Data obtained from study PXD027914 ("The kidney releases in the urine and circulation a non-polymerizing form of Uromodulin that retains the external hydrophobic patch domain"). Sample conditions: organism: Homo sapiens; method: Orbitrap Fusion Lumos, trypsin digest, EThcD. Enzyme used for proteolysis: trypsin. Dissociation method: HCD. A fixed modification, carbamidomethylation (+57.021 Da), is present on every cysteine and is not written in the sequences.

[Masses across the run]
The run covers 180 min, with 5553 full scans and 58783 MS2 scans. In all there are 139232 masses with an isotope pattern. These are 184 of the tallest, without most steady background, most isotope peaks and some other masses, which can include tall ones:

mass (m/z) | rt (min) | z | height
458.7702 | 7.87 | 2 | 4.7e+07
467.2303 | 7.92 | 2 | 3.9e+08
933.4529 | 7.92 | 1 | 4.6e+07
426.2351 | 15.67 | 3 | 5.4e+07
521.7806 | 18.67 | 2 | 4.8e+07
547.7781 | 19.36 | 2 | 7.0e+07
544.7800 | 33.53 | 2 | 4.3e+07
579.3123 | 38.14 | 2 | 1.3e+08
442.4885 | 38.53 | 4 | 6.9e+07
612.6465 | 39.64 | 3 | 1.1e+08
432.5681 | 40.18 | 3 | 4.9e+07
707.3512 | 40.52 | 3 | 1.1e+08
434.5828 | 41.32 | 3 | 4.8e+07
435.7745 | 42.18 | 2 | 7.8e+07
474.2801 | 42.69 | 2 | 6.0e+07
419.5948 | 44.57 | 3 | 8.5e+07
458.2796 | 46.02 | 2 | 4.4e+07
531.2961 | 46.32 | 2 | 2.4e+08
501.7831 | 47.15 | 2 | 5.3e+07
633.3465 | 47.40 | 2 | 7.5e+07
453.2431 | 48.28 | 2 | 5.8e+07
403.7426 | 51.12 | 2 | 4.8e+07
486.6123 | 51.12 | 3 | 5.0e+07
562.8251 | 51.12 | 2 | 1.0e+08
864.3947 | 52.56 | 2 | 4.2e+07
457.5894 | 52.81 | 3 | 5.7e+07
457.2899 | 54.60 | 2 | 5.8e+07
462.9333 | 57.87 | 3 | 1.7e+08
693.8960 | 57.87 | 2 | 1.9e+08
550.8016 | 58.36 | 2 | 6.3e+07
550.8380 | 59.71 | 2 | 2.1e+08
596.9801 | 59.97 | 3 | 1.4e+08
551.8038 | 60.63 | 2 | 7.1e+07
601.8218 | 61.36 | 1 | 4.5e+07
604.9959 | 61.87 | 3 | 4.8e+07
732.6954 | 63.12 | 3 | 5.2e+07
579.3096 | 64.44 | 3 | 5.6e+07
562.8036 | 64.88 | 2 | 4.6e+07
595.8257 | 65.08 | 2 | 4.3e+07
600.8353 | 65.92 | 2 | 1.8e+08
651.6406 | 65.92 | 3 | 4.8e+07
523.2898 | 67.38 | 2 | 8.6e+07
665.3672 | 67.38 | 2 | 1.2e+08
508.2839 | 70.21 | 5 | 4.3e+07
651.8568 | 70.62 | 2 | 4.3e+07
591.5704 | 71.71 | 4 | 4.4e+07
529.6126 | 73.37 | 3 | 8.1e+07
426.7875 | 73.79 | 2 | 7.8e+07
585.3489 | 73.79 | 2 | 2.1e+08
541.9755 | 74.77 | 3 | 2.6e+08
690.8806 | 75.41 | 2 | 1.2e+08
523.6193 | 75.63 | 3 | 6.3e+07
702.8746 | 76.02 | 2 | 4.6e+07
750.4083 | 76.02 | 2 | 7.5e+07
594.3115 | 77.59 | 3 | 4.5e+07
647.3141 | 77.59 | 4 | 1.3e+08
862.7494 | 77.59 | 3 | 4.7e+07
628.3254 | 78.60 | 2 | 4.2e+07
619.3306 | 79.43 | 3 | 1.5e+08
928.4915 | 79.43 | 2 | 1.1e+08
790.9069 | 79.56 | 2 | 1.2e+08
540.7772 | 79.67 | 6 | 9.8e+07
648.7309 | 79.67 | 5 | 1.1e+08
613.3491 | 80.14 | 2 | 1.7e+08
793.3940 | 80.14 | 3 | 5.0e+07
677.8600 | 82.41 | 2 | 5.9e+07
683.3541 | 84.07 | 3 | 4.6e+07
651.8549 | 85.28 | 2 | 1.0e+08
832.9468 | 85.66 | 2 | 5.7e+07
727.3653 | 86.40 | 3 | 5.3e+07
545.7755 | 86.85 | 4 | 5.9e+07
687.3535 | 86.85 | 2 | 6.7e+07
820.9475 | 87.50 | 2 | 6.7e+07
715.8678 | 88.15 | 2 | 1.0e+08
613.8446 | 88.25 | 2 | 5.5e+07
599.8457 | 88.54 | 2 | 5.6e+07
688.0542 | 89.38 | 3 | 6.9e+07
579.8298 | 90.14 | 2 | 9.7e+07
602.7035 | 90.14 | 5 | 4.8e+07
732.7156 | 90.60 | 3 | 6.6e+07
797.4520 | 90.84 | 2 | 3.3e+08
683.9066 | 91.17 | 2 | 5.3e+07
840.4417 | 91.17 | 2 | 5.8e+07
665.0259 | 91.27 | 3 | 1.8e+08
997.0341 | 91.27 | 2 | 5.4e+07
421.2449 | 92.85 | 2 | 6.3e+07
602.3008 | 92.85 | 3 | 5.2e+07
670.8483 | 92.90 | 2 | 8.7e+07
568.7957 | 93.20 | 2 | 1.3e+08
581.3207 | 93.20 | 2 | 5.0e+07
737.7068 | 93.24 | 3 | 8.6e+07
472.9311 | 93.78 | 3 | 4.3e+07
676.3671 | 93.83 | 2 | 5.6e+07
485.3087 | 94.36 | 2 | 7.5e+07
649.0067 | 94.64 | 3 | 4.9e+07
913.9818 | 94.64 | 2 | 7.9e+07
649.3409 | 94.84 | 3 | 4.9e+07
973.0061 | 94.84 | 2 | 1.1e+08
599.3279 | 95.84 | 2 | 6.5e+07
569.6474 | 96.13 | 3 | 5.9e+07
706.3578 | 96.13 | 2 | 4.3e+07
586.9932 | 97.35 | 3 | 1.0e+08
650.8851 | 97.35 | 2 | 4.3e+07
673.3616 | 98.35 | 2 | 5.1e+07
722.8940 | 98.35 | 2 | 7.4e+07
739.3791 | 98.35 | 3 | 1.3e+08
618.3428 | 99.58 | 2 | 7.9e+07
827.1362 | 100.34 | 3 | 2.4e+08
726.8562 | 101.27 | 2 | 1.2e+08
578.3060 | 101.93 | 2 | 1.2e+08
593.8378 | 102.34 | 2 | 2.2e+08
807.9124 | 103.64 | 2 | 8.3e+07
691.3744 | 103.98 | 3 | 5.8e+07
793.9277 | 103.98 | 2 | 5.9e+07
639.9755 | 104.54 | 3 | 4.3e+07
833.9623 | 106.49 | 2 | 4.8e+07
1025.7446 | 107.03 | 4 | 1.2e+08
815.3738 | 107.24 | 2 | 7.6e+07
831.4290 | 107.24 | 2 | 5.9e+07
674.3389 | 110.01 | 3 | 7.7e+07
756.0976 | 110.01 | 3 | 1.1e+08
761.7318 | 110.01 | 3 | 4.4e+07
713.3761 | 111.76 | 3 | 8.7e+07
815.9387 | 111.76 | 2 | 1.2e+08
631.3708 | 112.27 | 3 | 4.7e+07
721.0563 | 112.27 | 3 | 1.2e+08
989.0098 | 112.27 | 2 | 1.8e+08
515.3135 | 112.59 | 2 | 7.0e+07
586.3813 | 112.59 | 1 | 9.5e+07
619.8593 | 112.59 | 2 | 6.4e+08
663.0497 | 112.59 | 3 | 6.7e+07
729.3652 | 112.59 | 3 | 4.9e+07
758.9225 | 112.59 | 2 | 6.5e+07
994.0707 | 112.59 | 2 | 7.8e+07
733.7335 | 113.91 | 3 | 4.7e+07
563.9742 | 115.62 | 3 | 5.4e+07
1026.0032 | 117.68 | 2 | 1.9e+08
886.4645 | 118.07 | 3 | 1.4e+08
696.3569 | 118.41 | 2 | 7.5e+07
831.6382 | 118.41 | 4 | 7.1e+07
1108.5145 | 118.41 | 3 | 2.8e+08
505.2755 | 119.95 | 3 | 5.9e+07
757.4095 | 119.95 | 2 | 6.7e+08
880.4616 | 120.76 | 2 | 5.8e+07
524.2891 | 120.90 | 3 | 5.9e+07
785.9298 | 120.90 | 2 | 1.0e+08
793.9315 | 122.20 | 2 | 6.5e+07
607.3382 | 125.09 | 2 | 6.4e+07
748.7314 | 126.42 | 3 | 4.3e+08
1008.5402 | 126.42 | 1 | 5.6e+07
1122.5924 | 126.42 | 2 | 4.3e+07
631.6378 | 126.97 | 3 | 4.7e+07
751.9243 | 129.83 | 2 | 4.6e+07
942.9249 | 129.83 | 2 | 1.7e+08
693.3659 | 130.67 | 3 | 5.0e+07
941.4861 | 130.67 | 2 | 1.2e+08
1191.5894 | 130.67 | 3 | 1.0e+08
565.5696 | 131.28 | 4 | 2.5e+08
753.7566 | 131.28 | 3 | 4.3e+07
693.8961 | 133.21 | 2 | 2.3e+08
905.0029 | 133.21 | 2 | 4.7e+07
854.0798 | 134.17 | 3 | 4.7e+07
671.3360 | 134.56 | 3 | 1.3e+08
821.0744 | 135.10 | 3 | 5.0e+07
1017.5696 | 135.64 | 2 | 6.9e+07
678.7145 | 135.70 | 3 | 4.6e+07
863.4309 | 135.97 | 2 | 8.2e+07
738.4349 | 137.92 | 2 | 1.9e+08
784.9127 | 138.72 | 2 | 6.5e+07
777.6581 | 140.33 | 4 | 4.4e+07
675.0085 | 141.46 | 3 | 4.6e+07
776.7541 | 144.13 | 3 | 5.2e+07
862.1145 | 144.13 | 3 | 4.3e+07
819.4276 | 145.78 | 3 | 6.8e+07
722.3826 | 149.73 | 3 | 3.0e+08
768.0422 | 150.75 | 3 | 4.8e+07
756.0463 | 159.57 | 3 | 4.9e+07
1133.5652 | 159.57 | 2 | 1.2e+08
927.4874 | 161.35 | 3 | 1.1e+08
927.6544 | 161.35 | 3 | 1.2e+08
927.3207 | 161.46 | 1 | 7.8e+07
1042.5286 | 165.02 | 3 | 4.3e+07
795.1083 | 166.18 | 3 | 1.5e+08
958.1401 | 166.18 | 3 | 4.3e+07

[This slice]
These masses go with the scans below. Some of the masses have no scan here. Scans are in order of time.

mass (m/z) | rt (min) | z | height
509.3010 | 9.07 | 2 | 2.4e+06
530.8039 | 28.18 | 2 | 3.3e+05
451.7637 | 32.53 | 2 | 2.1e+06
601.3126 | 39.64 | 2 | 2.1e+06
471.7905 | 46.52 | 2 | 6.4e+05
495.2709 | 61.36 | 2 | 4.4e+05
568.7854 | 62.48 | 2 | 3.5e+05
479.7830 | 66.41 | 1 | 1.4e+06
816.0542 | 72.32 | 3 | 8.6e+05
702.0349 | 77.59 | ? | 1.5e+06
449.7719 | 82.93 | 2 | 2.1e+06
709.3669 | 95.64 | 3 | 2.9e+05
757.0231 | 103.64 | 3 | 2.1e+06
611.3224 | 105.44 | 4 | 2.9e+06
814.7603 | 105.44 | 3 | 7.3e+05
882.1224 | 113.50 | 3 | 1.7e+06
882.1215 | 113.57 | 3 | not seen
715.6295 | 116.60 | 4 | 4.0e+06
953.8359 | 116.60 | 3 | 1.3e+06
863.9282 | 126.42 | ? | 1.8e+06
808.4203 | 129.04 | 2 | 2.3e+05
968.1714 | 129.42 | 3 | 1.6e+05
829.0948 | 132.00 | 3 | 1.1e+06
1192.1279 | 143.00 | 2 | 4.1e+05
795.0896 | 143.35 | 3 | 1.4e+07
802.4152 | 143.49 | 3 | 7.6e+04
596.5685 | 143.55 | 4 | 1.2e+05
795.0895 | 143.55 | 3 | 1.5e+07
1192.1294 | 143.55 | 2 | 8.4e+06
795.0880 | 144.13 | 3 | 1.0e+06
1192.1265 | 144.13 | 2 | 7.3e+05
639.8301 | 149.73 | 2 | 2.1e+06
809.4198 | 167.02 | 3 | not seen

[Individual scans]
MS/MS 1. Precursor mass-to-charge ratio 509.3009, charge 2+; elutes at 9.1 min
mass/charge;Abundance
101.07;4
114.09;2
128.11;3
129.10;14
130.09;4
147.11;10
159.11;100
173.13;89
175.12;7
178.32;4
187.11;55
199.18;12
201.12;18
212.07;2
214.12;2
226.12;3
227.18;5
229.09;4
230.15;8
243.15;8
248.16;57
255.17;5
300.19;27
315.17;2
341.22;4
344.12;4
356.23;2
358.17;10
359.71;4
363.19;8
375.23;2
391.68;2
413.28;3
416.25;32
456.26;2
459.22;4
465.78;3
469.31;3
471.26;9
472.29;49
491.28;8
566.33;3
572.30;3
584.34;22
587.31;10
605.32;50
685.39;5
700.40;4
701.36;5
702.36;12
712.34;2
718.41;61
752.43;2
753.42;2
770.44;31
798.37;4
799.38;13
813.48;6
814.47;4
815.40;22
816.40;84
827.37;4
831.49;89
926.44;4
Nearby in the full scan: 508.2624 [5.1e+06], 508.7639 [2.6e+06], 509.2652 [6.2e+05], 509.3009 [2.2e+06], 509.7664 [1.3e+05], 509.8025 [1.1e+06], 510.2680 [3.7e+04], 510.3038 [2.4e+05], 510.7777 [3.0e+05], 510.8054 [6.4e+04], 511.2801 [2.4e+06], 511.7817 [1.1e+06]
Top hit: SVLINKDTK (99%)
Fragment matches: 129.10 y1-H2O, 130.09 y1-NH3, 147.11 y1, 159.11 a2, 187.11 b2, 199.18 LI-CO internal, 227.18 LI internal, 230.15 y2-H2O, 243.15 NK internal, 248.16 y2, 300.19 b3, 341.22 LIN internal, 356.23 INK internal, 358.17 NKD internal, 359.71 y6^2, 363.19 y3, 413.28 b4, 416.25 y7^2, 459.22 NKDT internal, 465.78 y8^2, 469.31 LINK internal, 471.26 INKD internal, 491.28 y4, 587.31 y5-H2O, 605.32 y5, 700.40 y6-H2O, 718.41 y6, 752.43 b7-H2O, 753.42 b7-NH3, 770.44 b7, 813.48 y7-H2O, 814.47 y7-NH3, 831.49 y7
Probably co-isolated: TVNNDPTVR, 2+, precursor 508.26. Ions: 175.12 y1, 201.12 b2, 315.17 b3, 375.23 y3, 472.29 y4, 701.36 y6, 815.40 y7

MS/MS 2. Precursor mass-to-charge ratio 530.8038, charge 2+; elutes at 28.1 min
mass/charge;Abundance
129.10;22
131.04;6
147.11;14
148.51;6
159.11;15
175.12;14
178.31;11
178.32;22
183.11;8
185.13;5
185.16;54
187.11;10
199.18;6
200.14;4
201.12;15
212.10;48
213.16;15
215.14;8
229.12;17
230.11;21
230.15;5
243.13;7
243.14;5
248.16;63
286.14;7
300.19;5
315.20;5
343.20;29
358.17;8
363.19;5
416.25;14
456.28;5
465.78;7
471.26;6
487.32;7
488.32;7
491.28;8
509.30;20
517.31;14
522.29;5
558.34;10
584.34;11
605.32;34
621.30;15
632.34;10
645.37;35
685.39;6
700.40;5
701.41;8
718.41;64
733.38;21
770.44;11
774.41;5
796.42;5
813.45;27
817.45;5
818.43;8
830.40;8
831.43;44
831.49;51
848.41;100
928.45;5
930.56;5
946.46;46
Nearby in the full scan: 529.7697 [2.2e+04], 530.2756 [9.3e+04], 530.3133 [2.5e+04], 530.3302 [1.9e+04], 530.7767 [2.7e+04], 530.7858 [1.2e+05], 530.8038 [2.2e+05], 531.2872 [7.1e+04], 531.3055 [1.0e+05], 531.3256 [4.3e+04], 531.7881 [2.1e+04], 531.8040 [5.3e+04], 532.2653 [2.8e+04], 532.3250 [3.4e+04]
Against scan 1, the neutral mass is about 43.01 Da heavier. Recurring here: that scan's y2, y3, y4, y5, y6, y7, y7^2 and y8^2. Shifted by that mass: scan 1's b2 to 230.11, b3 to 343.20, b4 to 456.28, b7 to 813.45.
Top hit: [+43.0058]-SVLINKDTK (90%)
Fragment matches: 129.10 y1-H2O, 131.04 b1, 147.11 y1, 212.10 b2-H2O, 230.11 b2, 230.15 y2-H2O, 248.16 y2, 315.20 a3, 343.20 b3, 358.17 NKD internal, 363.19 y3, 416.25 y7^2, 456.28 b4, 465.78 y8^2, 471.26 INKD internal, 491.28 y4, 522.29 p-NH3^2, 605.32 y5, 700.40 y6-H2O, 718.41 y6, 796.42 b7-NH3, 813.45 b7, 831.49 y7, 930.56 y8

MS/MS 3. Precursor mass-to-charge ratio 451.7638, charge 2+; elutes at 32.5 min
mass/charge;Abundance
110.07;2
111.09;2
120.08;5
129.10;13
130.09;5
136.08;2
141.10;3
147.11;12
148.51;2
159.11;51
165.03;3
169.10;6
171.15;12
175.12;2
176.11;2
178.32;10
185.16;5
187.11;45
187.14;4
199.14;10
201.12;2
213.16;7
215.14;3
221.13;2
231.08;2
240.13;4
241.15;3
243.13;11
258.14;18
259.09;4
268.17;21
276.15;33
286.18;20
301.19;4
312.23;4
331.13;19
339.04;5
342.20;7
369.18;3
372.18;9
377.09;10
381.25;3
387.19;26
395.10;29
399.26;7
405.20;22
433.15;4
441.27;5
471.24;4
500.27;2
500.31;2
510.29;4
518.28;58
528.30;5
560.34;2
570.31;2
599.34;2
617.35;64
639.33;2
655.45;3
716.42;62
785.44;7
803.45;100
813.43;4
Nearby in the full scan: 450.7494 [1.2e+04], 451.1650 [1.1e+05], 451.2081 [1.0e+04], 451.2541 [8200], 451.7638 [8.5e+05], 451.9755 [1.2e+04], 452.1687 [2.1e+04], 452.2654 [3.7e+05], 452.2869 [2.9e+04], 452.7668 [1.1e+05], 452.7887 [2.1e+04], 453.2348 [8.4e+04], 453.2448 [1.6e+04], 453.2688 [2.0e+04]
Top hit: VSVVIEEK (50%); alternatively VSVVLEEK (50%)
Fragment matches for the first candidate: 129.10 y1-H2O, 130.09 y1-NH3, 147.11 y1, 159.11 a2, 169.10 b2-H2O, 171.15 VV-CO internal, 185.16 VI-CO internal, 187.11 b2, 199.14 VV internal, 213.16 VI internal, 215.14 IE-CO internal, 243.13 IE internal, 258.14 y2-H2O, 259.09 EE internal, 268.17 b3-H2O, 276.15 y2, 286.18 b3, 312.23 VVI internal, 342.20 VIE internal, 372.18 IEE internal, 387.19 y3-H2O, 399.26 SVVI internal, 405.20 y3, 441.27 VVIE internal, 471.24 VIEE internal, 500.27 y4-H2O, 518.28 y4, 599.34 y5-H2O, 617.35 y5, 716.42 y6, 785.44 y7-H2O, 803.45 y7

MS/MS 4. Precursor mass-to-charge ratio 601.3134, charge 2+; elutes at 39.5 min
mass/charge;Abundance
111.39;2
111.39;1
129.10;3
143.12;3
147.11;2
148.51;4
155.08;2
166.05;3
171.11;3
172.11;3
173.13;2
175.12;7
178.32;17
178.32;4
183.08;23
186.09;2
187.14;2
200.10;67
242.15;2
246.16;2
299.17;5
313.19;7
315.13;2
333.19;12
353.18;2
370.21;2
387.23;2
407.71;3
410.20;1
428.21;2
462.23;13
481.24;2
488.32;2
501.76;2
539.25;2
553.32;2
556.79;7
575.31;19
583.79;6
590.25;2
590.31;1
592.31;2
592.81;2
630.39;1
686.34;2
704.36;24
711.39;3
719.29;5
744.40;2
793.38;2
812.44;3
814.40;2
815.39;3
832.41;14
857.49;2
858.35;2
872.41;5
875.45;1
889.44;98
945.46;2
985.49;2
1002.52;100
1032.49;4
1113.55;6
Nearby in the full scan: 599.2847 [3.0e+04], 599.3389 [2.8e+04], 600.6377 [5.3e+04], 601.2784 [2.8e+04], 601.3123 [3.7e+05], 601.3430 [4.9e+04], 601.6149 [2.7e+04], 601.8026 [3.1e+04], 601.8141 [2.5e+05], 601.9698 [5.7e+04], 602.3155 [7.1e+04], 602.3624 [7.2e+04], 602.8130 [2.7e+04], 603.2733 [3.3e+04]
Top hit: AQLGQELESAR (99%)
Fragment matches: 172.11 a2, 175.12 y1, 183.08 b2-NH3, 186.09 GQ internal, 200.10 b2, 242.15 QL internal, 246.16 y2, 299.17 QLG internal, 313.19 b3, 315.13 GQE internal, 333.19 y3, 353.18 b4-NH3, 370.21 b4, 407.71 y7-H2O^2, 428.21 LGQE internal, 462.23 y4, 481.24 b5-NH3, 501.76 y9^2, 556.79 y10-H2O^2, 575.31 y5, 592.31 p-H2O^2, 592.81 p-H2O^2 isotope, 686.34 y6-H2O, 704.36 y6, 814.40 y7-H2O, 815.39 y7-NH3, 832.41 y7, 872.41 y8-NH3, 889.44 y8, 985.49 y9-NH3, 1002.52 y9, 1113.55 y10-NH3
Probably co-isolated: AVSLIEEDNGR, 2+, precursor 601.80. Ions: 171.11 b2, 590.25 y5, 719.29 y6, 945.46 y8, 1032.49 y9

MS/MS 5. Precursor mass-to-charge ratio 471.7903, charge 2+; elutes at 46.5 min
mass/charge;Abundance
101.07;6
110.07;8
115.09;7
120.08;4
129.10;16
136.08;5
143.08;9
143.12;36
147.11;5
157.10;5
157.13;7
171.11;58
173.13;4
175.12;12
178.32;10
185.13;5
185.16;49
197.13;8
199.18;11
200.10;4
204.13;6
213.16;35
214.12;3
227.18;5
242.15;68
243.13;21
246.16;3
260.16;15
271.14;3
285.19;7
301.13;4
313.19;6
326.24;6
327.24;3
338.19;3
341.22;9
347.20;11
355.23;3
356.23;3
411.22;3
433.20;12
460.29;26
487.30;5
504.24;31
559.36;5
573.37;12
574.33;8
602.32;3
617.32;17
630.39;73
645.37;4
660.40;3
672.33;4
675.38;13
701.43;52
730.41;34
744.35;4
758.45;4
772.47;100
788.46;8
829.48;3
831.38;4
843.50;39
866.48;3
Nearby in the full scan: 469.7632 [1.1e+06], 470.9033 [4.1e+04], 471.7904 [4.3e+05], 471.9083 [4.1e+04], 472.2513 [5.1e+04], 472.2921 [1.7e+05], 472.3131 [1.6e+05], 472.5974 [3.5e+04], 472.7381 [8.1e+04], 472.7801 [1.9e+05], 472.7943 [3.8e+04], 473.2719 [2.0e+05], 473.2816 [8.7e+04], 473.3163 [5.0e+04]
Top hit: VAAAGLLTAR (99%)
Fragment matches: 115.09 AA-CO internal, 143.08 AA internal, 143.12 a2, 171.11 b2, 175.12 y1, 199.18 LL-CO internal, 200.10 AAG internal, 214.12 AAA internal, 227.18 LL internal, 242.15 b3, 246.16 y2, 271.14 AAAG internal, 285.19 a4, 313.19 b4, 347.20 y3, 355.23 AGLL internal, 460.29 y4, 573.37 y5, 630.39 y6, 701.43 y7, 772.47 y8, 843.50 y9

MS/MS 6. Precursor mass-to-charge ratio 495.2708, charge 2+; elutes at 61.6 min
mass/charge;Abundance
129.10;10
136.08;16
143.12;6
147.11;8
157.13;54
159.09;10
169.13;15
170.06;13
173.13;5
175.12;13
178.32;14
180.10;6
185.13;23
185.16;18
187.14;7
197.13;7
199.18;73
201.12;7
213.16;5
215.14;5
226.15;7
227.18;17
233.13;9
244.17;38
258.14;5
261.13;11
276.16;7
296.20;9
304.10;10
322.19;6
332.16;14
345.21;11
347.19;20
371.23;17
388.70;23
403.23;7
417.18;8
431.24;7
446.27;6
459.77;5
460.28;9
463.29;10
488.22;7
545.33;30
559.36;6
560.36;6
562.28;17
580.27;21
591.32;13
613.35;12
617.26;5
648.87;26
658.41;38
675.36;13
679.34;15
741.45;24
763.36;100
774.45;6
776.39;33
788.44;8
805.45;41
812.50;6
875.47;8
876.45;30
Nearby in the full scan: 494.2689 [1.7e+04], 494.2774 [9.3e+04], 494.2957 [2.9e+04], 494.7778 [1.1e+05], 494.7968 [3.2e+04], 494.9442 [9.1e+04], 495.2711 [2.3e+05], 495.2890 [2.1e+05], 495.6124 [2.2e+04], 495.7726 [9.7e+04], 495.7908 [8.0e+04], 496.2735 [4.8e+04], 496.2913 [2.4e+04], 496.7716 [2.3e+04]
Top hit: LLGDMIAEK (90%); alternatively LLGDMLAEK (10%)
Fragment matches for the first candidate: 129.10 y1-H2O, 147.11 y1, 199.18 a2, 227.18 b2, 258.14 y2-H2O, 276.16 y2, 304.10 GDM internal, 347.19 y3, 417.18 LGDM internal, 460.28 y4, 591.32 y5, 763.36 y7, 876.45 y8

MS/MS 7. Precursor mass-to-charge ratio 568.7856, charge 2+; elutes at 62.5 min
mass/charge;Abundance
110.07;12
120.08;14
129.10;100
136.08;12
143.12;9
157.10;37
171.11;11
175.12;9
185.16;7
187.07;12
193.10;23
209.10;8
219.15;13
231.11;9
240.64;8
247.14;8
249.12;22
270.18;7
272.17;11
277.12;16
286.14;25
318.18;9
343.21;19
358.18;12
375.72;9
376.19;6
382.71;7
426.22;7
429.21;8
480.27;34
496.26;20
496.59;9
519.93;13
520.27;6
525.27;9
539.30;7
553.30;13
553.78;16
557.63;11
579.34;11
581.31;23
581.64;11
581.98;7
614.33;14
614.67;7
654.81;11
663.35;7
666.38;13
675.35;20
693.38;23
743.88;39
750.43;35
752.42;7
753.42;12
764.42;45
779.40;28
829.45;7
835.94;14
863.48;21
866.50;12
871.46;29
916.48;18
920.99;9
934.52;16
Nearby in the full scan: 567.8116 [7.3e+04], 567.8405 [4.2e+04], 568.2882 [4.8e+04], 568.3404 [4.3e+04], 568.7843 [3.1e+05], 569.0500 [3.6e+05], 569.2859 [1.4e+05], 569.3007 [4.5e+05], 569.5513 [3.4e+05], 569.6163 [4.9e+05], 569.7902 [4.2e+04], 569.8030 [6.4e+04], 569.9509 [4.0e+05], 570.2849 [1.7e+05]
Top hit: GYSYITGTFK (85%)
Fragment matches: 120.08 immonium F, 129.10 y1-H2O, 136.08 immonium Y, 193.10 a2, 553.30 y5, 666.38 y6, 829.45 y7, 916.48 y8

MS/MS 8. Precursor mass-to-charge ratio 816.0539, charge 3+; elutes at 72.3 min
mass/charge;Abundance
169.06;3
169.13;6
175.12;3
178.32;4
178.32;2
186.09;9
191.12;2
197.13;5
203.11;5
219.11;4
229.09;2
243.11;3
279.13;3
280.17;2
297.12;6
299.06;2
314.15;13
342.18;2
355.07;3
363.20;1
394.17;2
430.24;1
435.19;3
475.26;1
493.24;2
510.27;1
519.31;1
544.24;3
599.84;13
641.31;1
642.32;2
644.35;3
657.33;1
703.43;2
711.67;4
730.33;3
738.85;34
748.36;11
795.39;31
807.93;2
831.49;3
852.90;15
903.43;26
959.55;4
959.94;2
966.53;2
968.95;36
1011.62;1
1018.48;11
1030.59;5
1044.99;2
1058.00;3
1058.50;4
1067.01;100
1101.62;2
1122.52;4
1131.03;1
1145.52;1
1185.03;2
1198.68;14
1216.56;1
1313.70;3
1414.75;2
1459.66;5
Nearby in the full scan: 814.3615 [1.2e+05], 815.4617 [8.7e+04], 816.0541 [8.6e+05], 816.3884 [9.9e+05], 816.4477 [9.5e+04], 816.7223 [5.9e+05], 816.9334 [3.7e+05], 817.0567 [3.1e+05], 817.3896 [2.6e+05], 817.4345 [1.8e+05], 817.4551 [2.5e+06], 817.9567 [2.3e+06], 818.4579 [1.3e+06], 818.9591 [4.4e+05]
Top hit: ANQPVMTDIPCTTCGRPMQIR (99%)
Fragment matches: 169.06 b2-NH3, 169.13 PV-CO internal, 175.12 y1, 186.09 b2, 197.13 PV internal, 243.11 NQ internal, 297.12 b3-NH3, 314.15 b3, 394.17 b4-NH3, 493.24 b5-NH3, 510.27 b5, 544.24 PVMTD internal, 641.31 b6, 644.35 y5, 657.33 PVMTDI internal, 711.67 y18^3, 730.33 y12-NH3^2, 738.85 y12^2, 795.39 y13^2, 852.90 y14^2, 903.43 y15^2, 959.94 y16-H2O^2, 968.95 y16^2, 1018.48 y17^2, 1058.00 y18-H2O^2, 1058.50 y18-NH3^2, 1067.01 y18^2, 1122.52 y19-NH3^2, 1131.03 y19^2, 1459.66 y12-NH3

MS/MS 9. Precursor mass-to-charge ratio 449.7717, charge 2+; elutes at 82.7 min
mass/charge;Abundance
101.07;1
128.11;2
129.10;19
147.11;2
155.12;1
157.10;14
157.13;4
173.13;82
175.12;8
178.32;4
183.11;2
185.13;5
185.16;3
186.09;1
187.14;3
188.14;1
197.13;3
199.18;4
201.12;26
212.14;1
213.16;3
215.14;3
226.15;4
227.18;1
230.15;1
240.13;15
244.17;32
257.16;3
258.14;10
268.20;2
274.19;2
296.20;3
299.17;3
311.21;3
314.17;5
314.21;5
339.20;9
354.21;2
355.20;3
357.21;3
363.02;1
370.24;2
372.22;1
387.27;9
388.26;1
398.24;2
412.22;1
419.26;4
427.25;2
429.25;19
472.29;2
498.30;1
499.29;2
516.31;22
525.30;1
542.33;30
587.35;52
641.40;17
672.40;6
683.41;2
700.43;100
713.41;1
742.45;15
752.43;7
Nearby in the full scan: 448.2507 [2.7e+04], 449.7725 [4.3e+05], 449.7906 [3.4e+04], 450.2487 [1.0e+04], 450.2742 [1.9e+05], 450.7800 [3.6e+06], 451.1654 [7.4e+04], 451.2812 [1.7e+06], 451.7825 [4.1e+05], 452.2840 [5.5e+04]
Top hit: GISVLANPK (45%); alternatively GVISLANPK (5%)
Fragment matches for the first candidate: 129.10 y1-H2O, 147.11 y1, 226.15 y2-H2O, 230.15 a3, 240.13 b3-H2O, 244.17 y2, 258.14 b3, 299.17 LAN internal, 339.20 b4-H2O, 357.21 b4, 398.24 VLAN internal, 412.22 y4-NH3, 429.25 y4, 525.30 y5-NH3, 542.33 y5, 641.40 y6, 752.43 b8

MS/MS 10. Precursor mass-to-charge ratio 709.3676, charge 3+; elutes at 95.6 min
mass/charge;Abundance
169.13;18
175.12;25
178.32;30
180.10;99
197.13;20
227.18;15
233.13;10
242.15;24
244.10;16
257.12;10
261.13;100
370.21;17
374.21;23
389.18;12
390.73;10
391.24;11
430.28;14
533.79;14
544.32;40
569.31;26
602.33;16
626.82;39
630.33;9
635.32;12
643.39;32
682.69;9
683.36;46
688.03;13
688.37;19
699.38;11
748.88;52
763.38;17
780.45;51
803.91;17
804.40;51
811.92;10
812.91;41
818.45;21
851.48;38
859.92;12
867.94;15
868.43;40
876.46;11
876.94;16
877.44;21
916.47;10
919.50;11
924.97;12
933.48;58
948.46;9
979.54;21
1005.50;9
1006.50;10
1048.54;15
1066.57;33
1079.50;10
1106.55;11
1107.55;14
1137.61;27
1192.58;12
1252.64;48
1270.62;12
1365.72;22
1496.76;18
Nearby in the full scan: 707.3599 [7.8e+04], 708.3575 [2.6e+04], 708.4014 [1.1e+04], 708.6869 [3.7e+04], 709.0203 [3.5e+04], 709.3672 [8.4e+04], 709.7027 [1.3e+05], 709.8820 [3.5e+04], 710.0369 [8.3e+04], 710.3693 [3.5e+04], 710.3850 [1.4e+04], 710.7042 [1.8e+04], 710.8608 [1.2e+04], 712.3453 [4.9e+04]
Top hit: LM[+15.9949]LQQMIDASQAHVNGVVR (99%)
Fragment matches: 175.12 y1, 197.13 b2-CH4SO, 233.13 a2, 242.15 LQ internal, 257.12 QQ internal, 261.13 b2, 370.21 LQQ internal, 374.21 b3, 389.18 M[+15.9949]LQ internal, 390.73 y7^2, 430.28 y4, 533.79 y10^2, 544.32 y5, 569.31 y11^2, 626.82 y12^2, 630.33 b5, 643.39 y6, 683.36 y13^2, 688.03 p-CH4SO^3, 688.37 p-CH4SO^3 isotope, 748.88 y14^2, 780.45 y7, 803.91 y15-H2O^2, 804.40 y15-NH3^2, 812.91 y15^2, 851.48 y8, 867.94 y16-H2O^2, 876.94 y16^2, 877.44 y16^2 isotope, 924.97 y17-NH3^2, 933.48 y17^2, 979.54 y9, 1066.57 y10, 1137.61 y11, 1252.64 y12, 1365.72 y13, 1496.76 y14
Probably co-isolated: ANGQITAAQYTELQM[+15.9949]ELAR, 3+, precursor 708.69. Ions: 635.32 y5, 763.38 y6, 876.46 y7, 1005.50 y8, 1106.55 y9

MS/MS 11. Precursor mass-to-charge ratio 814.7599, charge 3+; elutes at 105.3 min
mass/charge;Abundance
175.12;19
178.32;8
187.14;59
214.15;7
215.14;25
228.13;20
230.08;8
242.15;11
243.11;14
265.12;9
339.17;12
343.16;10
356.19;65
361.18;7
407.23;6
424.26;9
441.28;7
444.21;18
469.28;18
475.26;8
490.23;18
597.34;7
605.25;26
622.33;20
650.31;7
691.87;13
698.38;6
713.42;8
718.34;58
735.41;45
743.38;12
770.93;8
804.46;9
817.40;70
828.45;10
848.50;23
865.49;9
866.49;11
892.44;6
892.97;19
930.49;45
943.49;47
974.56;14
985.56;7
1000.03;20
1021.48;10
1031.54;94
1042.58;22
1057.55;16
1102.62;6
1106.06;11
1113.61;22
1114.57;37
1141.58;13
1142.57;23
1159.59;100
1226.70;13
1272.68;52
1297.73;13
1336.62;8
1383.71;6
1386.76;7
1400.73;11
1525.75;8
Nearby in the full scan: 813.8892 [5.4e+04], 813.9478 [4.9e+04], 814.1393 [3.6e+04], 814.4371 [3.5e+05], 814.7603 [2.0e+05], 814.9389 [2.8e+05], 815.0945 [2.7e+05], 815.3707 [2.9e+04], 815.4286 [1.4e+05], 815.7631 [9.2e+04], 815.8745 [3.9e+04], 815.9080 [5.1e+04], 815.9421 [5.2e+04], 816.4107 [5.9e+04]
Top hit: TLNDLTEDDKALAGHILFTAQR (99%)
Fragment matches: 175.12 y1, 187.14 a2, 215.14 b2, 242.15 LAG internal, 343.16 LND internal, 444.21 b4, 475.26 y4, 622.33 y5, 713.42 y13^2, 735.41 y6, 743.38 y20^3, 770.93 y14^2, 828.45 y15^2, 848.50 y7, 892.97 y16^2, 943.49 y17^2, 985.56 y8, 1000.03 y18^2, 1042.58 y9, 1057.55 y19^2, 1106.06 y20-NH3^2, 1113.61 y10, 1114.57 y20^2, 1226.70 y11, 1297.73 y12

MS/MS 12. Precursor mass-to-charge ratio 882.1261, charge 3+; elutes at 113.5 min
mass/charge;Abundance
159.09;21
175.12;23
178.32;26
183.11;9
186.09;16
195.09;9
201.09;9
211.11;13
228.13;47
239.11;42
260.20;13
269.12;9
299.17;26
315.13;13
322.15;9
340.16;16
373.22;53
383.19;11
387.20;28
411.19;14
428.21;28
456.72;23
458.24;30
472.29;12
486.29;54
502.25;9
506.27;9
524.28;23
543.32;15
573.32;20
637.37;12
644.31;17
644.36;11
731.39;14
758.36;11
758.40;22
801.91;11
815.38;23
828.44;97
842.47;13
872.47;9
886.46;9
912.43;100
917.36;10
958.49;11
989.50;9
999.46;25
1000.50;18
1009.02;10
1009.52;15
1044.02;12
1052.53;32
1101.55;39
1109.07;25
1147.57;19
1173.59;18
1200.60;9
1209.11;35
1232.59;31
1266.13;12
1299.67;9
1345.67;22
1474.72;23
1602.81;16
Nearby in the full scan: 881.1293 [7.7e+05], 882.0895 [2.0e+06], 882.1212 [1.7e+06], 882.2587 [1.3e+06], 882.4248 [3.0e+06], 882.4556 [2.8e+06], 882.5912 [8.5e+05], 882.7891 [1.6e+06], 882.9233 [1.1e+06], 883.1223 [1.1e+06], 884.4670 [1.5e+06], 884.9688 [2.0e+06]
Top hit: INAELSTAEIKELMTNQNASPELK (99%)
Fragment matches: 186.09 NA internal, 201.09 AE internal, 211.11 b2-NH3, 228.13 b2, 260.20 y2, 299.17 b3, 315.13 NAE internal, 411.19 b4-NH3, 428.21 b4, 486.29 y4, 573.32 y5, 644.36 y6, 758.40 y7, 801.91 y14^2, 886.46 y8, 912.43 b9-NH3, 958.49 y17^2, 1000.50 y9, 1009.02 y18^2, 1009.52 y18^2 isotope, 1044.02 y19-NH3^2, 1052.53 y19^2, 1101.55 y10, 1109.07 y20^2, 1173.59 y21^2, 1200.60 y22-NH3^2, 1209.11 y22^2, 1232.59 y11, 1266.13 y23^2, 1299.67 b12, 1345.67 y12, 1474.72 y13, 1602.81 y14

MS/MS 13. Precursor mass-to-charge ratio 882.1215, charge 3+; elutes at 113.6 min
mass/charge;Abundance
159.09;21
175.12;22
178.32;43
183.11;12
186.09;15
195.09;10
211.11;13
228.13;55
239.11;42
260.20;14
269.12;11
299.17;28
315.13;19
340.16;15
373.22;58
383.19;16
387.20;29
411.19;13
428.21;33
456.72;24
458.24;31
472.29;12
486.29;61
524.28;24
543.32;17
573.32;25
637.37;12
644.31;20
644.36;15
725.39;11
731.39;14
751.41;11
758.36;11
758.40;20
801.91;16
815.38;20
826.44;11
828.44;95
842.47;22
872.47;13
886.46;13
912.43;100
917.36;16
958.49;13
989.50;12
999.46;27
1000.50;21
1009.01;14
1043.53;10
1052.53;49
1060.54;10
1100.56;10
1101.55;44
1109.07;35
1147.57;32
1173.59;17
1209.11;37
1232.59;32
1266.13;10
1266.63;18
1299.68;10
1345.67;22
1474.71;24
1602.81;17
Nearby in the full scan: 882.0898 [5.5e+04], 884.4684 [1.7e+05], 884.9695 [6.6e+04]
Same precursor as scan 12 and at about the same time. Shared peaks include that scan's y14^2, y17^2, y18^2, y19^2, y20^2, y21^2, y22^2 and y23^2.
Top hit: INAELSTAEIKELMTNQNASPELK (99%)
Fragment matches: 186.09 NA internal, 211.11 b2-NH3, 228.13 b2, 260.20 y2, 299.17 b3, 315.13 NAE internal, 411.19 b4-NH3, 428.21 b4, 486.29 y4, 573.32 y5, 644.36 y6, 758.40 y7, 801.91 y14^2, 886.46 y8, 912.43 b9-NH3, 958.49 y17^2, 1000.50 y9, 1009.01 y18^2, 1043.53 y19-H2O^2, 1052.53 y19^2, 1100.56 y20-NH3^2, 1101.55 y10, 1109.07 y20^2, 1173.59 y21^2, 1209.11 y22^2, 1232.59 y11, 1266.13 y23^2, 1266.63 y23^2 isotope, 1299.68 b12, 1345.67 y12, 1474.71 y13, 1602.81 y14
Probably co-isolated: FLQDISAYTPDAGLPR, 2+, precursor 882.45. Ions: 175.12 y1, 725.39 y7, 826.44 y8, 989.50 y9, 1060.54 y10, 1147.57 y11

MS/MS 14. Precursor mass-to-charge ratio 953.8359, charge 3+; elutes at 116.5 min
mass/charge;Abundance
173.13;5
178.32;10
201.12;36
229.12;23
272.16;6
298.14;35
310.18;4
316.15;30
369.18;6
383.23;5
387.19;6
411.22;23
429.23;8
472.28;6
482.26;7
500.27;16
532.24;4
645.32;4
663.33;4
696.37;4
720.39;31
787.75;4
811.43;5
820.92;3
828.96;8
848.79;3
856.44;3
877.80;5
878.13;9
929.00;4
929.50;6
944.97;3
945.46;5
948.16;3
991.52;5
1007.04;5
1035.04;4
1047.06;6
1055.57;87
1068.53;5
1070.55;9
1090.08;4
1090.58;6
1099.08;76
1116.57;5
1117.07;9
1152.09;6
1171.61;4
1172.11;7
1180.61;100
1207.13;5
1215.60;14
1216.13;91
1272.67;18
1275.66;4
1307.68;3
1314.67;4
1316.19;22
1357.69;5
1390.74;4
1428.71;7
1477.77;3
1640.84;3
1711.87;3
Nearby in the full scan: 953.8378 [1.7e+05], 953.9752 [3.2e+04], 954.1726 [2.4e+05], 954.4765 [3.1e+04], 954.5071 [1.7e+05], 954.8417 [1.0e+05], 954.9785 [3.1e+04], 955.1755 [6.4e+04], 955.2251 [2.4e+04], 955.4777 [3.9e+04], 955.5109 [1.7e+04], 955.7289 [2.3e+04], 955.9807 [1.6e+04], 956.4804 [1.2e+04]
Top hit: DLSLAYSPGVAEPVREIARDPELAYK (90%)
Fragment matches: 201.12 a2, 229.12 b2, 272.16 SLA internal, 298.14 b3-H2O, 310.18 y2, 316.15 b3, 411.22 b4-H2O, 429.23 b4, 472.28 a5, 482.26 b5-H2O, 500.27 b5, 645.32 b6-H2O, 663.33 b6, 720.39 y6, 828.96 y14^2, 848.79 y23^3, 877.80 y24^3, 878.13 y24^3 isotope, 929.00 y16^2, 929.50 y16^2 isotope, 948.16 p-NH3^3, 991.52 y8, 1007.04 y18^2, 1047.06 y19-NH3^2, 1055.57 y19^2, 1070.55 b20^2, 1090.08 y20-H2O^2, 1090.58 y20-NH3^2, 1099.08 y20^2, 1171.61 y21-H2O^2, 1172.11 y21-NH3^2, 1180.61 y21^2, 1207.13 y22-H2O^2, 1216.13 y22^2, 1272.67 y23^2, 1275.66 b24^2, 1307.68 y24-NH3^2, 1316.19 y24^2

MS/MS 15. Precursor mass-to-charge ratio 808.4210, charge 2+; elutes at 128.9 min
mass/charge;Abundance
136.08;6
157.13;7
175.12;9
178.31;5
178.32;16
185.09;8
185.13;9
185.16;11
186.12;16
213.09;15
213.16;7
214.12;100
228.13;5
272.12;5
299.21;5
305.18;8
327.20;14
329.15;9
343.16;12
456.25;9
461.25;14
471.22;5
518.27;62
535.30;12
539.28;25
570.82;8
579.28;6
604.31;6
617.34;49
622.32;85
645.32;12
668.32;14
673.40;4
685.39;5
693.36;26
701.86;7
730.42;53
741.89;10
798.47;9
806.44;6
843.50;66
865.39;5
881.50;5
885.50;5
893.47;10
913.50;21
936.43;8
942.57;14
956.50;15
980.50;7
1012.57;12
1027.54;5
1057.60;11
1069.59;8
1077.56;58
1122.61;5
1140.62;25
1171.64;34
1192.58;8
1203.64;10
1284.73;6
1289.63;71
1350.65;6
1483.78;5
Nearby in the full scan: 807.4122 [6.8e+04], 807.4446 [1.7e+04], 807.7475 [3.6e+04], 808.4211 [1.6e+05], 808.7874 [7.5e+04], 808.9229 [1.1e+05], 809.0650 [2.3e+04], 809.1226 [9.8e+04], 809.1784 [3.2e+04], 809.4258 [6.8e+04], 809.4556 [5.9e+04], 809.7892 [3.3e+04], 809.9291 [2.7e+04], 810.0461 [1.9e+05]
Top hit: no peptide assigned

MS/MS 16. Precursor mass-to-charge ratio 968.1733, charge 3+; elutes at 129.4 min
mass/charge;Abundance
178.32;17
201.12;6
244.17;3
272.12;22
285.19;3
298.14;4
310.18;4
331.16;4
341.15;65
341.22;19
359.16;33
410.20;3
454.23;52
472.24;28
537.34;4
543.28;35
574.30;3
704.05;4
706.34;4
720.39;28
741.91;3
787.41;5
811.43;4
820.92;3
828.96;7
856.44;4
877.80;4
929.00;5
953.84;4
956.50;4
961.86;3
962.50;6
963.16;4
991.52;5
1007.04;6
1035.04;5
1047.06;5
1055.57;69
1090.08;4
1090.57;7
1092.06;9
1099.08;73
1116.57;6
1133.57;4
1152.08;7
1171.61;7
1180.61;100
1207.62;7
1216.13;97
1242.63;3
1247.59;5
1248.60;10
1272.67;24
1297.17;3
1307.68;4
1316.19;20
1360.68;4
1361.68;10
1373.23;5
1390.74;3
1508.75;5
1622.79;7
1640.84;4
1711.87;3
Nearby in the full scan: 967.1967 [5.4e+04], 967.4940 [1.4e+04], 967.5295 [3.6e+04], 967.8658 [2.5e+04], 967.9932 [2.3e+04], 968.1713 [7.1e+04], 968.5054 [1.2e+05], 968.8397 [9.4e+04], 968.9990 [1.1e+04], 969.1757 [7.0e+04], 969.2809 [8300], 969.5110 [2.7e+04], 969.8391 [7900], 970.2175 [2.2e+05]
Top hit: [+43.0058]-DLSLAYSPGVAEPVREIARDPELAYK (40%)
Fragment matches: 201.12 LS internal, 272.12 b2, 298.14 AEP internal, 310.18 y2, 331.16 a3, 341.15 b3-H2O, 359.16 b3, 454.23 b4-H2O, 472.24 b4, 543.28 b5, 706.34 b6, 720.39 y6, 828.96 y14^2, 877.80 y24^3, 929.00 y16^2, 956.50 b18^2, 962.50 p-NH3^3, 991.52 y8, 1007.04 y18^2, 1047.06 y19-NH3^2, 1055.57 y19^2, 1090.08 y20-H2O^2, 1090.57 y20-NH3^2, 1092.06 b20^2, 1099.08 y20^2, 1171.61 y21-H2O^2, 1180.61 y21^2, 1207.62 y22-NH3^2, 1216.13 y22^2, 1272.67 y23^2, 1297.17 b24^2, 1307.68 y24-NH3^2, 1316.19 y24^2

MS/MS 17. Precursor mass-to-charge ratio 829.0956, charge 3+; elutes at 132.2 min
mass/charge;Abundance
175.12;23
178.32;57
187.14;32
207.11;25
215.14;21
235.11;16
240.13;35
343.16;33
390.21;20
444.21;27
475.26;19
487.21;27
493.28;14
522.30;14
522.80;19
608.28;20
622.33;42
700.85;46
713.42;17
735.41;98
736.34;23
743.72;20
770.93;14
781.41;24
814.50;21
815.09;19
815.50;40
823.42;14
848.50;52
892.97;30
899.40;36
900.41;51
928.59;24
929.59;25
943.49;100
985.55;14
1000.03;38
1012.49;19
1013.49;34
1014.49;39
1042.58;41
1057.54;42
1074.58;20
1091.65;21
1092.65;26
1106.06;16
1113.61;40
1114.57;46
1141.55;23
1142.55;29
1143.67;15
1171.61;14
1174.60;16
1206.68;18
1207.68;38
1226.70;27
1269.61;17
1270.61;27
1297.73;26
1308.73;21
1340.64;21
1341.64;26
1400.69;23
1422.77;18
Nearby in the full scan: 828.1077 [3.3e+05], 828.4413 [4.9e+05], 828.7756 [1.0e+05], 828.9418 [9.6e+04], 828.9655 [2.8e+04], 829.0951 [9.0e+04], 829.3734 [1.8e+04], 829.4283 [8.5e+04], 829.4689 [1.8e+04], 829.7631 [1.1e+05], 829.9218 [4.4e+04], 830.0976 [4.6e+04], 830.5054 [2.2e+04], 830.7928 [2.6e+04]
Compared with scan 11, the neutral mass is about 43.01 Da heavier. The peaks in common include that scan's y12, y13^2, y14^2, y16^2, y17^2, y18^2, y19^2 and y20^2. Moved by the same mass: that scan's b4 to 487.21.
Top hit: [+43.0058]-TLNDLTEDDKALAGHILFTAQR (85%)
Fragment matches: 175.12 y1, 187.14 LT-CO internal, 215.14 LT internal, 240.13 b2-H2O, 343.16 LND internal, 444.21 NDLT internal, 475.26 y4, 487.21 b4, 493.28 y8^2, 622.33 y5, 713.42 y13^2, 735.41 y6, 770.93 y14^2, 823.42 p-NH3^3, 848.50 y7, 892.97 y16^2, 943.49 y17^2, 985.55 y8, 1000.03 y18^2, 1042.58 y9, 1057.54 y19^2, 1106.06 y20-NH3^2, 1113.61 y10, 1114.57 y20^2, 1226.70 y11, 1297.73 y12

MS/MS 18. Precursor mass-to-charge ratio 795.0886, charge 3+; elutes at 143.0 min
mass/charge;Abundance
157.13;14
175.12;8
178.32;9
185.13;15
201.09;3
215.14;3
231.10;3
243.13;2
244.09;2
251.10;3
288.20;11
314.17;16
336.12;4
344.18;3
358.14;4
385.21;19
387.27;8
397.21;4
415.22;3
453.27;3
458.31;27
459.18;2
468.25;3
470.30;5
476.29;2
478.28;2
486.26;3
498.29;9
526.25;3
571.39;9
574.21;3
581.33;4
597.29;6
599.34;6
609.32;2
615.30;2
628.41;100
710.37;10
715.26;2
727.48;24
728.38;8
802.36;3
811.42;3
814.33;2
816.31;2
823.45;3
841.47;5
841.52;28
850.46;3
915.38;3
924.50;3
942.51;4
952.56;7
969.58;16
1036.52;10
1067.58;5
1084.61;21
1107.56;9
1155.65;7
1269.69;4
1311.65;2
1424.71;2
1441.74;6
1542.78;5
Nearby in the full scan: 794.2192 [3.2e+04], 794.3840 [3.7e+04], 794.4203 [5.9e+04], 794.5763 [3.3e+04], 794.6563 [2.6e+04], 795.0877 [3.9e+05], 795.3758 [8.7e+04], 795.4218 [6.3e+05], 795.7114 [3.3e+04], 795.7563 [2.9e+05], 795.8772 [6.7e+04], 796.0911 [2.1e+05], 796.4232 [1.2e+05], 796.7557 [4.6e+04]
Top hit: ALEALTELTGDNADQNVGIAVLR (99%)
Fragment matches: 157.13 a2, 175.12 y1, 185.13 b2, 201.09 EA internal, 215.14 LT internal, 231.10 TE internal, 243.13 LE internal, 244.09 DQ internal, 288.20 y2, 314.17 b3, 344.18 LTE internal, 358.14 DQN internal, 385.21 b4, 387.27 y3, 415.22 EALT internal, 458.31 y4, 470.30 a5, 498.29 b5, 571.39 y5, 581.33 b6-H2O, 599.34 b6, 628.41 y6, 710.37 b7-H2O, 727.48 y7, 728.38 b7, 823.45 b8-H2O, 841.47 b8, 841.52 y8, 924.50 b9-H2O, 942.51 b9, 952.56 y9-NH3, 969.58 y9, 1067.58 y10-NH3, 1084.61 y10, 1155.65 y11, 1269.69 y12, 1424.71 y14-NH3, 1441.74 y14, 1542.78 y15

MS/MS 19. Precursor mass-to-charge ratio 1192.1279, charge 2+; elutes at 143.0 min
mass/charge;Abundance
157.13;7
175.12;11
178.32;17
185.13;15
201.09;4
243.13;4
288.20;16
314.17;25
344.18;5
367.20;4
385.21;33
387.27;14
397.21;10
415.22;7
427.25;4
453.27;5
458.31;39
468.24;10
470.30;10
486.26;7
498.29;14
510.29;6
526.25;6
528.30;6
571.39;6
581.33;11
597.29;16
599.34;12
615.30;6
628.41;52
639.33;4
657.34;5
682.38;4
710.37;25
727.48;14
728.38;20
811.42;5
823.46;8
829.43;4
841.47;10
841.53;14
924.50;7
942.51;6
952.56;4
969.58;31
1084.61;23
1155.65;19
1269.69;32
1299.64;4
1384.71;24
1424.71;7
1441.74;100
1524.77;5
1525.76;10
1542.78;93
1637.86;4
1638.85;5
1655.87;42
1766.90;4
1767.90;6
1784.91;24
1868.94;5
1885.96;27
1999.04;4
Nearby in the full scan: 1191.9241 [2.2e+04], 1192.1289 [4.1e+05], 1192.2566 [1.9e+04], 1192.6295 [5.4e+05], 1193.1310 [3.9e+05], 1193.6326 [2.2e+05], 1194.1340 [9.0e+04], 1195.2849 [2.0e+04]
Same neutral mass as scan 18, in a different charge state and at about the same time. Shared peaks include scan 18's y7, y8, y9, y10, y11, y12, y14 and y15.
Top hit: ALEALTELTGDNADQNVGIAVLR (99%)
Fragment matches: 157.13 a2, 175.12 y1, 185.13 b2, 201.09 EA internal, 243.13 LE internal, 288.20 y2, 314.17 b3, 344.18 LTE internal, 367.20 b4-H2O, 385.21 b4, 387.27 y3, 415.22 EALT internal, 427.25 LEAL internal, 458.31 y4, 470.30 a5, 498.29 b5, 571.39 y5, 581.33 b6-H2O, 599.34 b6, 628.41 y6, 710.37 b7-H2O, 727.48 y7, 728.38 b7, 823.46 b8-H2O, 841.47 b8, 841.53 y8, 924.50 b9-H2O, 942.51 b9, 952.56 y9-NH3, 969.58 y9, 1084.61 y10, 1155.65 y11, 1269.69 y12, 1299.64 b13, 1384.71 y13, 1424.71 y14-NH3, 1441.74 y14, 1524.77 y15-H2O, 1525.76 y15-NH3, 1542.78 y15, 1637.86 y16-H2O, 1638.85 y16-NH3, 1655.87 y16, 1766.90 y17-H2O, 1767.90 y17-NH3, 1784.91 y17, 1868.94 y18-NH3, 1885.96 y18, 1999.04 y19

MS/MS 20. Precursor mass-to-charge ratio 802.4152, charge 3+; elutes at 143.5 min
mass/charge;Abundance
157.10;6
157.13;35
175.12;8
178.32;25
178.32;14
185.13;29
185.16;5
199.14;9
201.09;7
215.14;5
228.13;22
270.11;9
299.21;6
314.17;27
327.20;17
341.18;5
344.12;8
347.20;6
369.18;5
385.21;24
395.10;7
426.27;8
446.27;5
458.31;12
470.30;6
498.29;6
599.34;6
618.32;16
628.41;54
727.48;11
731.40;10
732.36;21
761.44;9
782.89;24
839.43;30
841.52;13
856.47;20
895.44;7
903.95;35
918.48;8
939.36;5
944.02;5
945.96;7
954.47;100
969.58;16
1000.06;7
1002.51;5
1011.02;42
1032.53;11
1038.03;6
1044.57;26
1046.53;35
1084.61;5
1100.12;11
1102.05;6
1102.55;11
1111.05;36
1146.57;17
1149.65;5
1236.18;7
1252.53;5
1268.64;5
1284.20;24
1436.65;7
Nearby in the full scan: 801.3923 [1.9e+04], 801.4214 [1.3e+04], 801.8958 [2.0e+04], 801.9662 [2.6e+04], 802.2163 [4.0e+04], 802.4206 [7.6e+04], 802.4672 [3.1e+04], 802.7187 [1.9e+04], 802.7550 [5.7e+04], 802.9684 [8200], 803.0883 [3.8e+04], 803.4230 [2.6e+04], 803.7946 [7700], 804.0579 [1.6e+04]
Against scan 18, this peptide measures about 21.98 Da heavier. Recurring here: scan 18's b6, y1, y4, y6, y7, y8, y9 and y10.
Top hit: ALEALTELTGDNADQNVGIAVLR, carrying a sodium ion in place of a proton (+21.982 Da) at an undetermined site (90%)
Fragment matches: 157.10 VG internal, 157.13 a2, 175.12 y1, 185.13 b2, 201.09 EA internal, 215.14 LT internal, 314.17 b3, 385.21 b4, 458.31 y4, 470.30 a5, 498.29 b5, 599.34 b6, 628.41 y6, 727.48 y7, 732.36 y14^2, 782.89 y15^2, 839.43 y16^2, 841.52 y8, 895.44 y17-NH3^2, 903.95 y17^2, 945.96 y18-NH3^2, 954.47 y18^2, 969.58 y9, 1002.51 y19-NH3^2, 1011.02 y19^2, 1038.03 y20-NH3^2, 1046.53 y20^2, 1084.61 y10, 1102.05 y21-H2O^2, 1102.55 y21-NH3^2, 1111.05 y21^2, 1436.65 b14

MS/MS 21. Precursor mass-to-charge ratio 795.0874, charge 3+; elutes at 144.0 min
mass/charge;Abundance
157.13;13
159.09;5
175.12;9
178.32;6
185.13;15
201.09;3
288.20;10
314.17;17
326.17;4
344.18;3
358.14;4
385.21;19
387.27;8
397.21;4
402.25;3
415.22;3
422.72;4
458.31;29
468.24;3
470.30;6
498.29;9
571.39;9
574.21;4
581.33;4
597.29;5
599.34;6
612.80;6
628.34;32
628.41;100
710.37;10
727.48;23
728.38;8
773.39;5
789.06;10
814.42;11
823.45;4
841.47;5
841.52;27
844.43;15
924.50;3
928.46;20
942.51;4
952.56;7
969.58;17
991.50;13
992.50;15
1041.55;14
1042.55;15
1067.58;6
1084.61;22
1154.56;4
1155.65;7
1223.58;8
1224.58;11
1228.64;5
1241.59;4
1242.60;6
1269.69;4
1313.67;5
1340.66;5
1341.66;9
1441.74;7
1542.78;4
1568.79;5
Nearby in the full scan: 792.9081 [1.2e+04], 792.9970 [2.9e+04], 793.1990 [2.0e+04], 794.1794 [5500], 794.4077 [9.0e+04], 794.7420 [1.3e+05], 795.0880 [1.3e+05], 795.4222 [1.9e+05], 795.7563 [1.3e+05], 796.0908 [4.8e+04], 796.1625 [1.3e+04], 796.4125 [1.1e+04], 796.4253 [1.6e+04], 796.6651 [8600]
The same neutral mass as scan 19, in a different charge state. The peaks in common include scan 19's y7, y8, y9, y10, y11, y12, y14 and y15.
Top hit: ALEALTELTGDNADQNVGIAVLR (99%)
Fragment matches: 157.13 a2, 175.12 y1, 185.13 b2, 201.09 EA internal, 288.20 y2, 314.17 b3, 326.17 LTE-H2O internal, 344.18 LTE internal, 358.14 DQN internal, 385.21 b4, 387.27 y3, 415.22 EALT internal, 458.31 y4, 470.30 a5, 498.29 b5, 571.39 y5, 581.33 b6-H2O, 599.34 b6, 628.41 y6, 710.37 b7-H2O, 727.48 y7, 728.38 b7, 823.45 b8-H2O, 841.47 b8, 841.52 y8, 924.50 b9-H2O, 942.51 b9, 952.56 y9-NH3, 969.58 y9, 1067.58 y10-NH3, 1084.61 y10, 1155.65 y11, 1269.69 y12, 1441.74 y14, 1542.78 y15

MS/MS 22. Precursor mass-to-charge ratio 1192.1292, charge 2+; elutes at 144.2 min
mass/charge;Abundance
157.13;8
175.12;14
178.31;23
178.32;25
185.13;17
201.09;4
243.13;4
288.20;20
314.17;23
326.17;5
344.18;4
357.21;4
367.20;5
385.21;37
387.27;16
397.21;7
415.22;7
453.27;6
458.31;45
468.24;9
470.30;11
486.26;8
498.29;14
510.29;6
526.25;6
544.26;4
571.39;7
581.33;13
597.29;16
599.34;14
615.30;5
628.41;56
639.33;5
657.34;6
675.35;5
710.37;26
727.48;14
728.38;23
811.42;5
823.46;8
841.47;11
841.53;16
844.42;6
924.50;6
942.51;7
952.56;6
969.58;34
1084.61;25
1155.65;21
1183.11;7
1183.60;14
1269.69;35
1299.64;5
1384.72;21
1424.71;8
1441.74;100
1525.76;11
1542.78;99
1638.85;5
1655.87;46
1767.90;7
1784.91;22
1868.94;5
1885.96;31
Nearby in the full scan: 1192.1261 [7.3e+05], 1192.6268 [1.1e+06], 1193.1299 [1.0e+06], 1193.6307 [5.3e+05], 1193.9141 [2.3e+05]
Same neutral mass as scan 18, in a different charge state. Shared peaks include that scan's y7, y8, y9, y10, y11, y12, y14 and y15.
Top hit: ALEALTELTGDNADQNVGIAVLR (99%)
Fragment matches: 157.13 a2, 175.12 y1, 185.13 b2, 201.09 EA internal, 243.13 LE internal, 288.20 y2, 314.17 b3, 326.17 LTE-H2O internal, 344.18 LTE internal, 357.21 a4, 367.20 b4-H2O, 385.21 b4, 387.27 y3, 415.22 EALT internal, 458.31 y4, 470.30 a5, 498.29 b5, 571.39 y5, 581.33 b6-H2O, 599.34 b6, 628.41 y6, 710.37 b7-H2O, 727.48 y7, 728.38 b7, 823.46 b8-H2O, 841.47 b8, 841.53 y8, 924.50 b9-H2O, 942.51 b9, 952.56 y9-NH3, 969.58 y9, 1084.61 y10, 1155.65 y11, 1269.69 y12, 1299.64 b13, 1384.72 y13, 1424.71 y14-NH3, 1441.74 y14, 1525.76 y15-NH3, 1542.78 y15, 1638.85 y16-NH3, 1655.87 y16, 1767.90 y17-NH3, 1784.91 y17, 1868.94 y18-NH3, 1885.96 y18

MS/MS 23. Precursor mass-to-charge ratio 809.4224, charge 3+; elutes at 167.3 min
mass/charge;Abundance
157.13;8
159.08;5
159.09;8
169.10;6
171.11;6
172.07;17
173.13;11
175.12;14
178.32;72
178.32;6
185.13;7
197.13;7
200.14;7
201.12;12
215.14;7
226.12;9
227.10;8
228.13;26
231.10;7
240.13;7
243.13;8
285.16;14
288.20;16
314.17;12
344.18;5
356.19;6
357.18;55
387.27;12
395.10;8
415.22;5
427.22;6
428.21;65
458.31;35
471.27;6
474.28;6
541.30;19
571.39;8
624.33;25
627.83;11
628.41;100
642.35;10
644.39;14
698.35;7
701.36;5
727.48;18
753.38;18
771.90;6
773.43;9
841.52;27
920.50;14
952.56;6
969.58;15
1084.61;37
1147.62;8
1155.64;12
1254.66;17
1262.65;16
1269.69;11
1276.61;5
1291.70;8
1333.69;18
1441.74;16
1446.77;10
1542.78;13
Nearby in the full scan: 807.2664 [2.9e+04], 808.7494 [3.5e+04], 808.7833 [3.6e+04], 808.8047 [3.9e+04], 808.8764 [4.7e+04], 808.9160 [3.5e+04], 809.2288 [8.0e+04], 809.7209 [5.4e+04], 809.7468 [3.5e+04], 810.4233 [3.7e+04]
Relative to scan 18, the neutral mass is about 43.00 Da heavier. Recurring here: scan 18's y7, y8, y9, y10, y11, y12, y14 and y15. Shifted by that mass: that scan's b2 to 228.13, b3 to 357.18, b4 to 428.21, b5 to 541.30, b6 to 642.35.
Top hit: [+43.0058]-ALEALTELTGDNADQNVGIAVLR (85%)
Fragment matches: 157.13 AL-CO internal, 159.08 TG internal, 171.11 GI internal, 175.12 y1, 185.13 AL internal, 197.13 LT-H2O internal, 200.14 a2, 215.14 LT internal, 228.13 b2, 231.10 TE internal, 243.13 LE internal, 288.20 y2, 314.17 LEA internal, 344.18 LTE internal, 357.18 b3, 387.27 y3, 415.22 EALT internal, 428.21 b4, 458.31 y4, 541.30 b5, 571.39 y5, 624.33 b6-H2O, 628.41 y6, 642.35 b6, 727.48 y7, 753.38 b7-H2O, 771.90 y15^2, 841.52 y8, 952.56 y9-NH3, 969.58 y9, 1084.61 y10, 1155.64 y11, 1269.69 y12, 1441.74 y14, 1542.78 y15

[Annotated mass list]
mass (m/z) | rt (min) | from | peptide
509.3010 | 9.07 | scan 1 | SVLINKDTK
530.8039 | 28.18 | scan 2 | [+43.0058]-SVLINKDTK
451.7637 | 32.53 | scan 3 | VSVVIEEK (I or L uncertain)
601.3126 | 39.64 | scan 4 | AQLGQELESAR
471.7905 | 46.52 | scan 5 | VAAAGLLTAR
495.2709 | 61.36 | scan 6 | LLGDMIAEK
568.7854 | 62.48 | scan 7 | GYSYITGTFK
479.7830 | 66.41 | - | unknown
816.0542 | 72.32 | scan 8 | ANQPVMTDIPCTTCGRPMQIR
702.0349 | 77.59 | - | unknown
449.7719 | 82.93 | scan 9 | GISVLANPK (only a guess)
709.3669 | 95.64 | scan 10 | LM[+15.9949]LQQMIDASQAHVNGVVR
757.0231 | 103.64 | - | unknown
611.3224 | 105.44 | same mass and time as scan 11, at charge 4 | TLNDLTEDDKALAGHILFTAQR
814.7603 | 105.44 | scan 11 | TLNDLTEDDKALAGHILFTAQR
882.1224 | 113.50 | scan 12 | INAELSTAEIKELMTNQNASPELK
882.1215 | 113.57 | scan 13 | INAELSTAEIKELMTNQNASPELK
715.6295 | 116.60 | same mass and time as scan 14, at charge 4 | DLSLAYSPGVAEPVREIARDPELAYK
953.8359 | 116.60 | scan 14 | DLSLAYSPGVAEPVREIARDPELAYK
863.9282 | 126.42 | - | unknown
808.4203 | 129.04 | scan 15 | unknown
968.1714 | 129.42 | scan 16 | [+43.0058]-DLSLAYSPGVAEPVREIARDPELAYK (only a guess)
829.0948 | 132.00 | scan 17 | [+43.0058]-TLNDLTEDDKALAGHILFTAQR
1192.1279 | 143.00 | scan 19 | ALEALTELTGDNADQNVGIAVLR
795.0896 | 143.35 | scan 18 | ALEALTELTGDNADQNVGIAVLR
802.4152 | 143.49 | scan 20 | ALEALTELTGDNADQNVGIAVLR with a sodium ion in place of a proton (+21.982 Da) (unlocalised)
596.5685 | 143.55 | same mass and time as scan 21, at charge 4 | ALEALTELTGDNADQNVGIAVLR
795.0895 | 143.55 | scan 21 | ALEALTELTGDNADQNVGIAVLR
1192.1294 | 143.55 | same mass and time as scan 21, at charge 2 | ALEALTELTGDNADQNVGIAVLR
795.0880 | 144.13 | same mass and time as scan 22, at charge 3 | ALEALTELTGDNADQNVGIAVLR
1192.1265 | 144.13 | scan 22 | ALEALTELTGDNADQNVGIAVLR
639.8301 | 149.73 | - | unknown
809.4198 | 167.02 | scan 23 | [+43.0058]-ALEALTELTGDNADQNVGIAVLR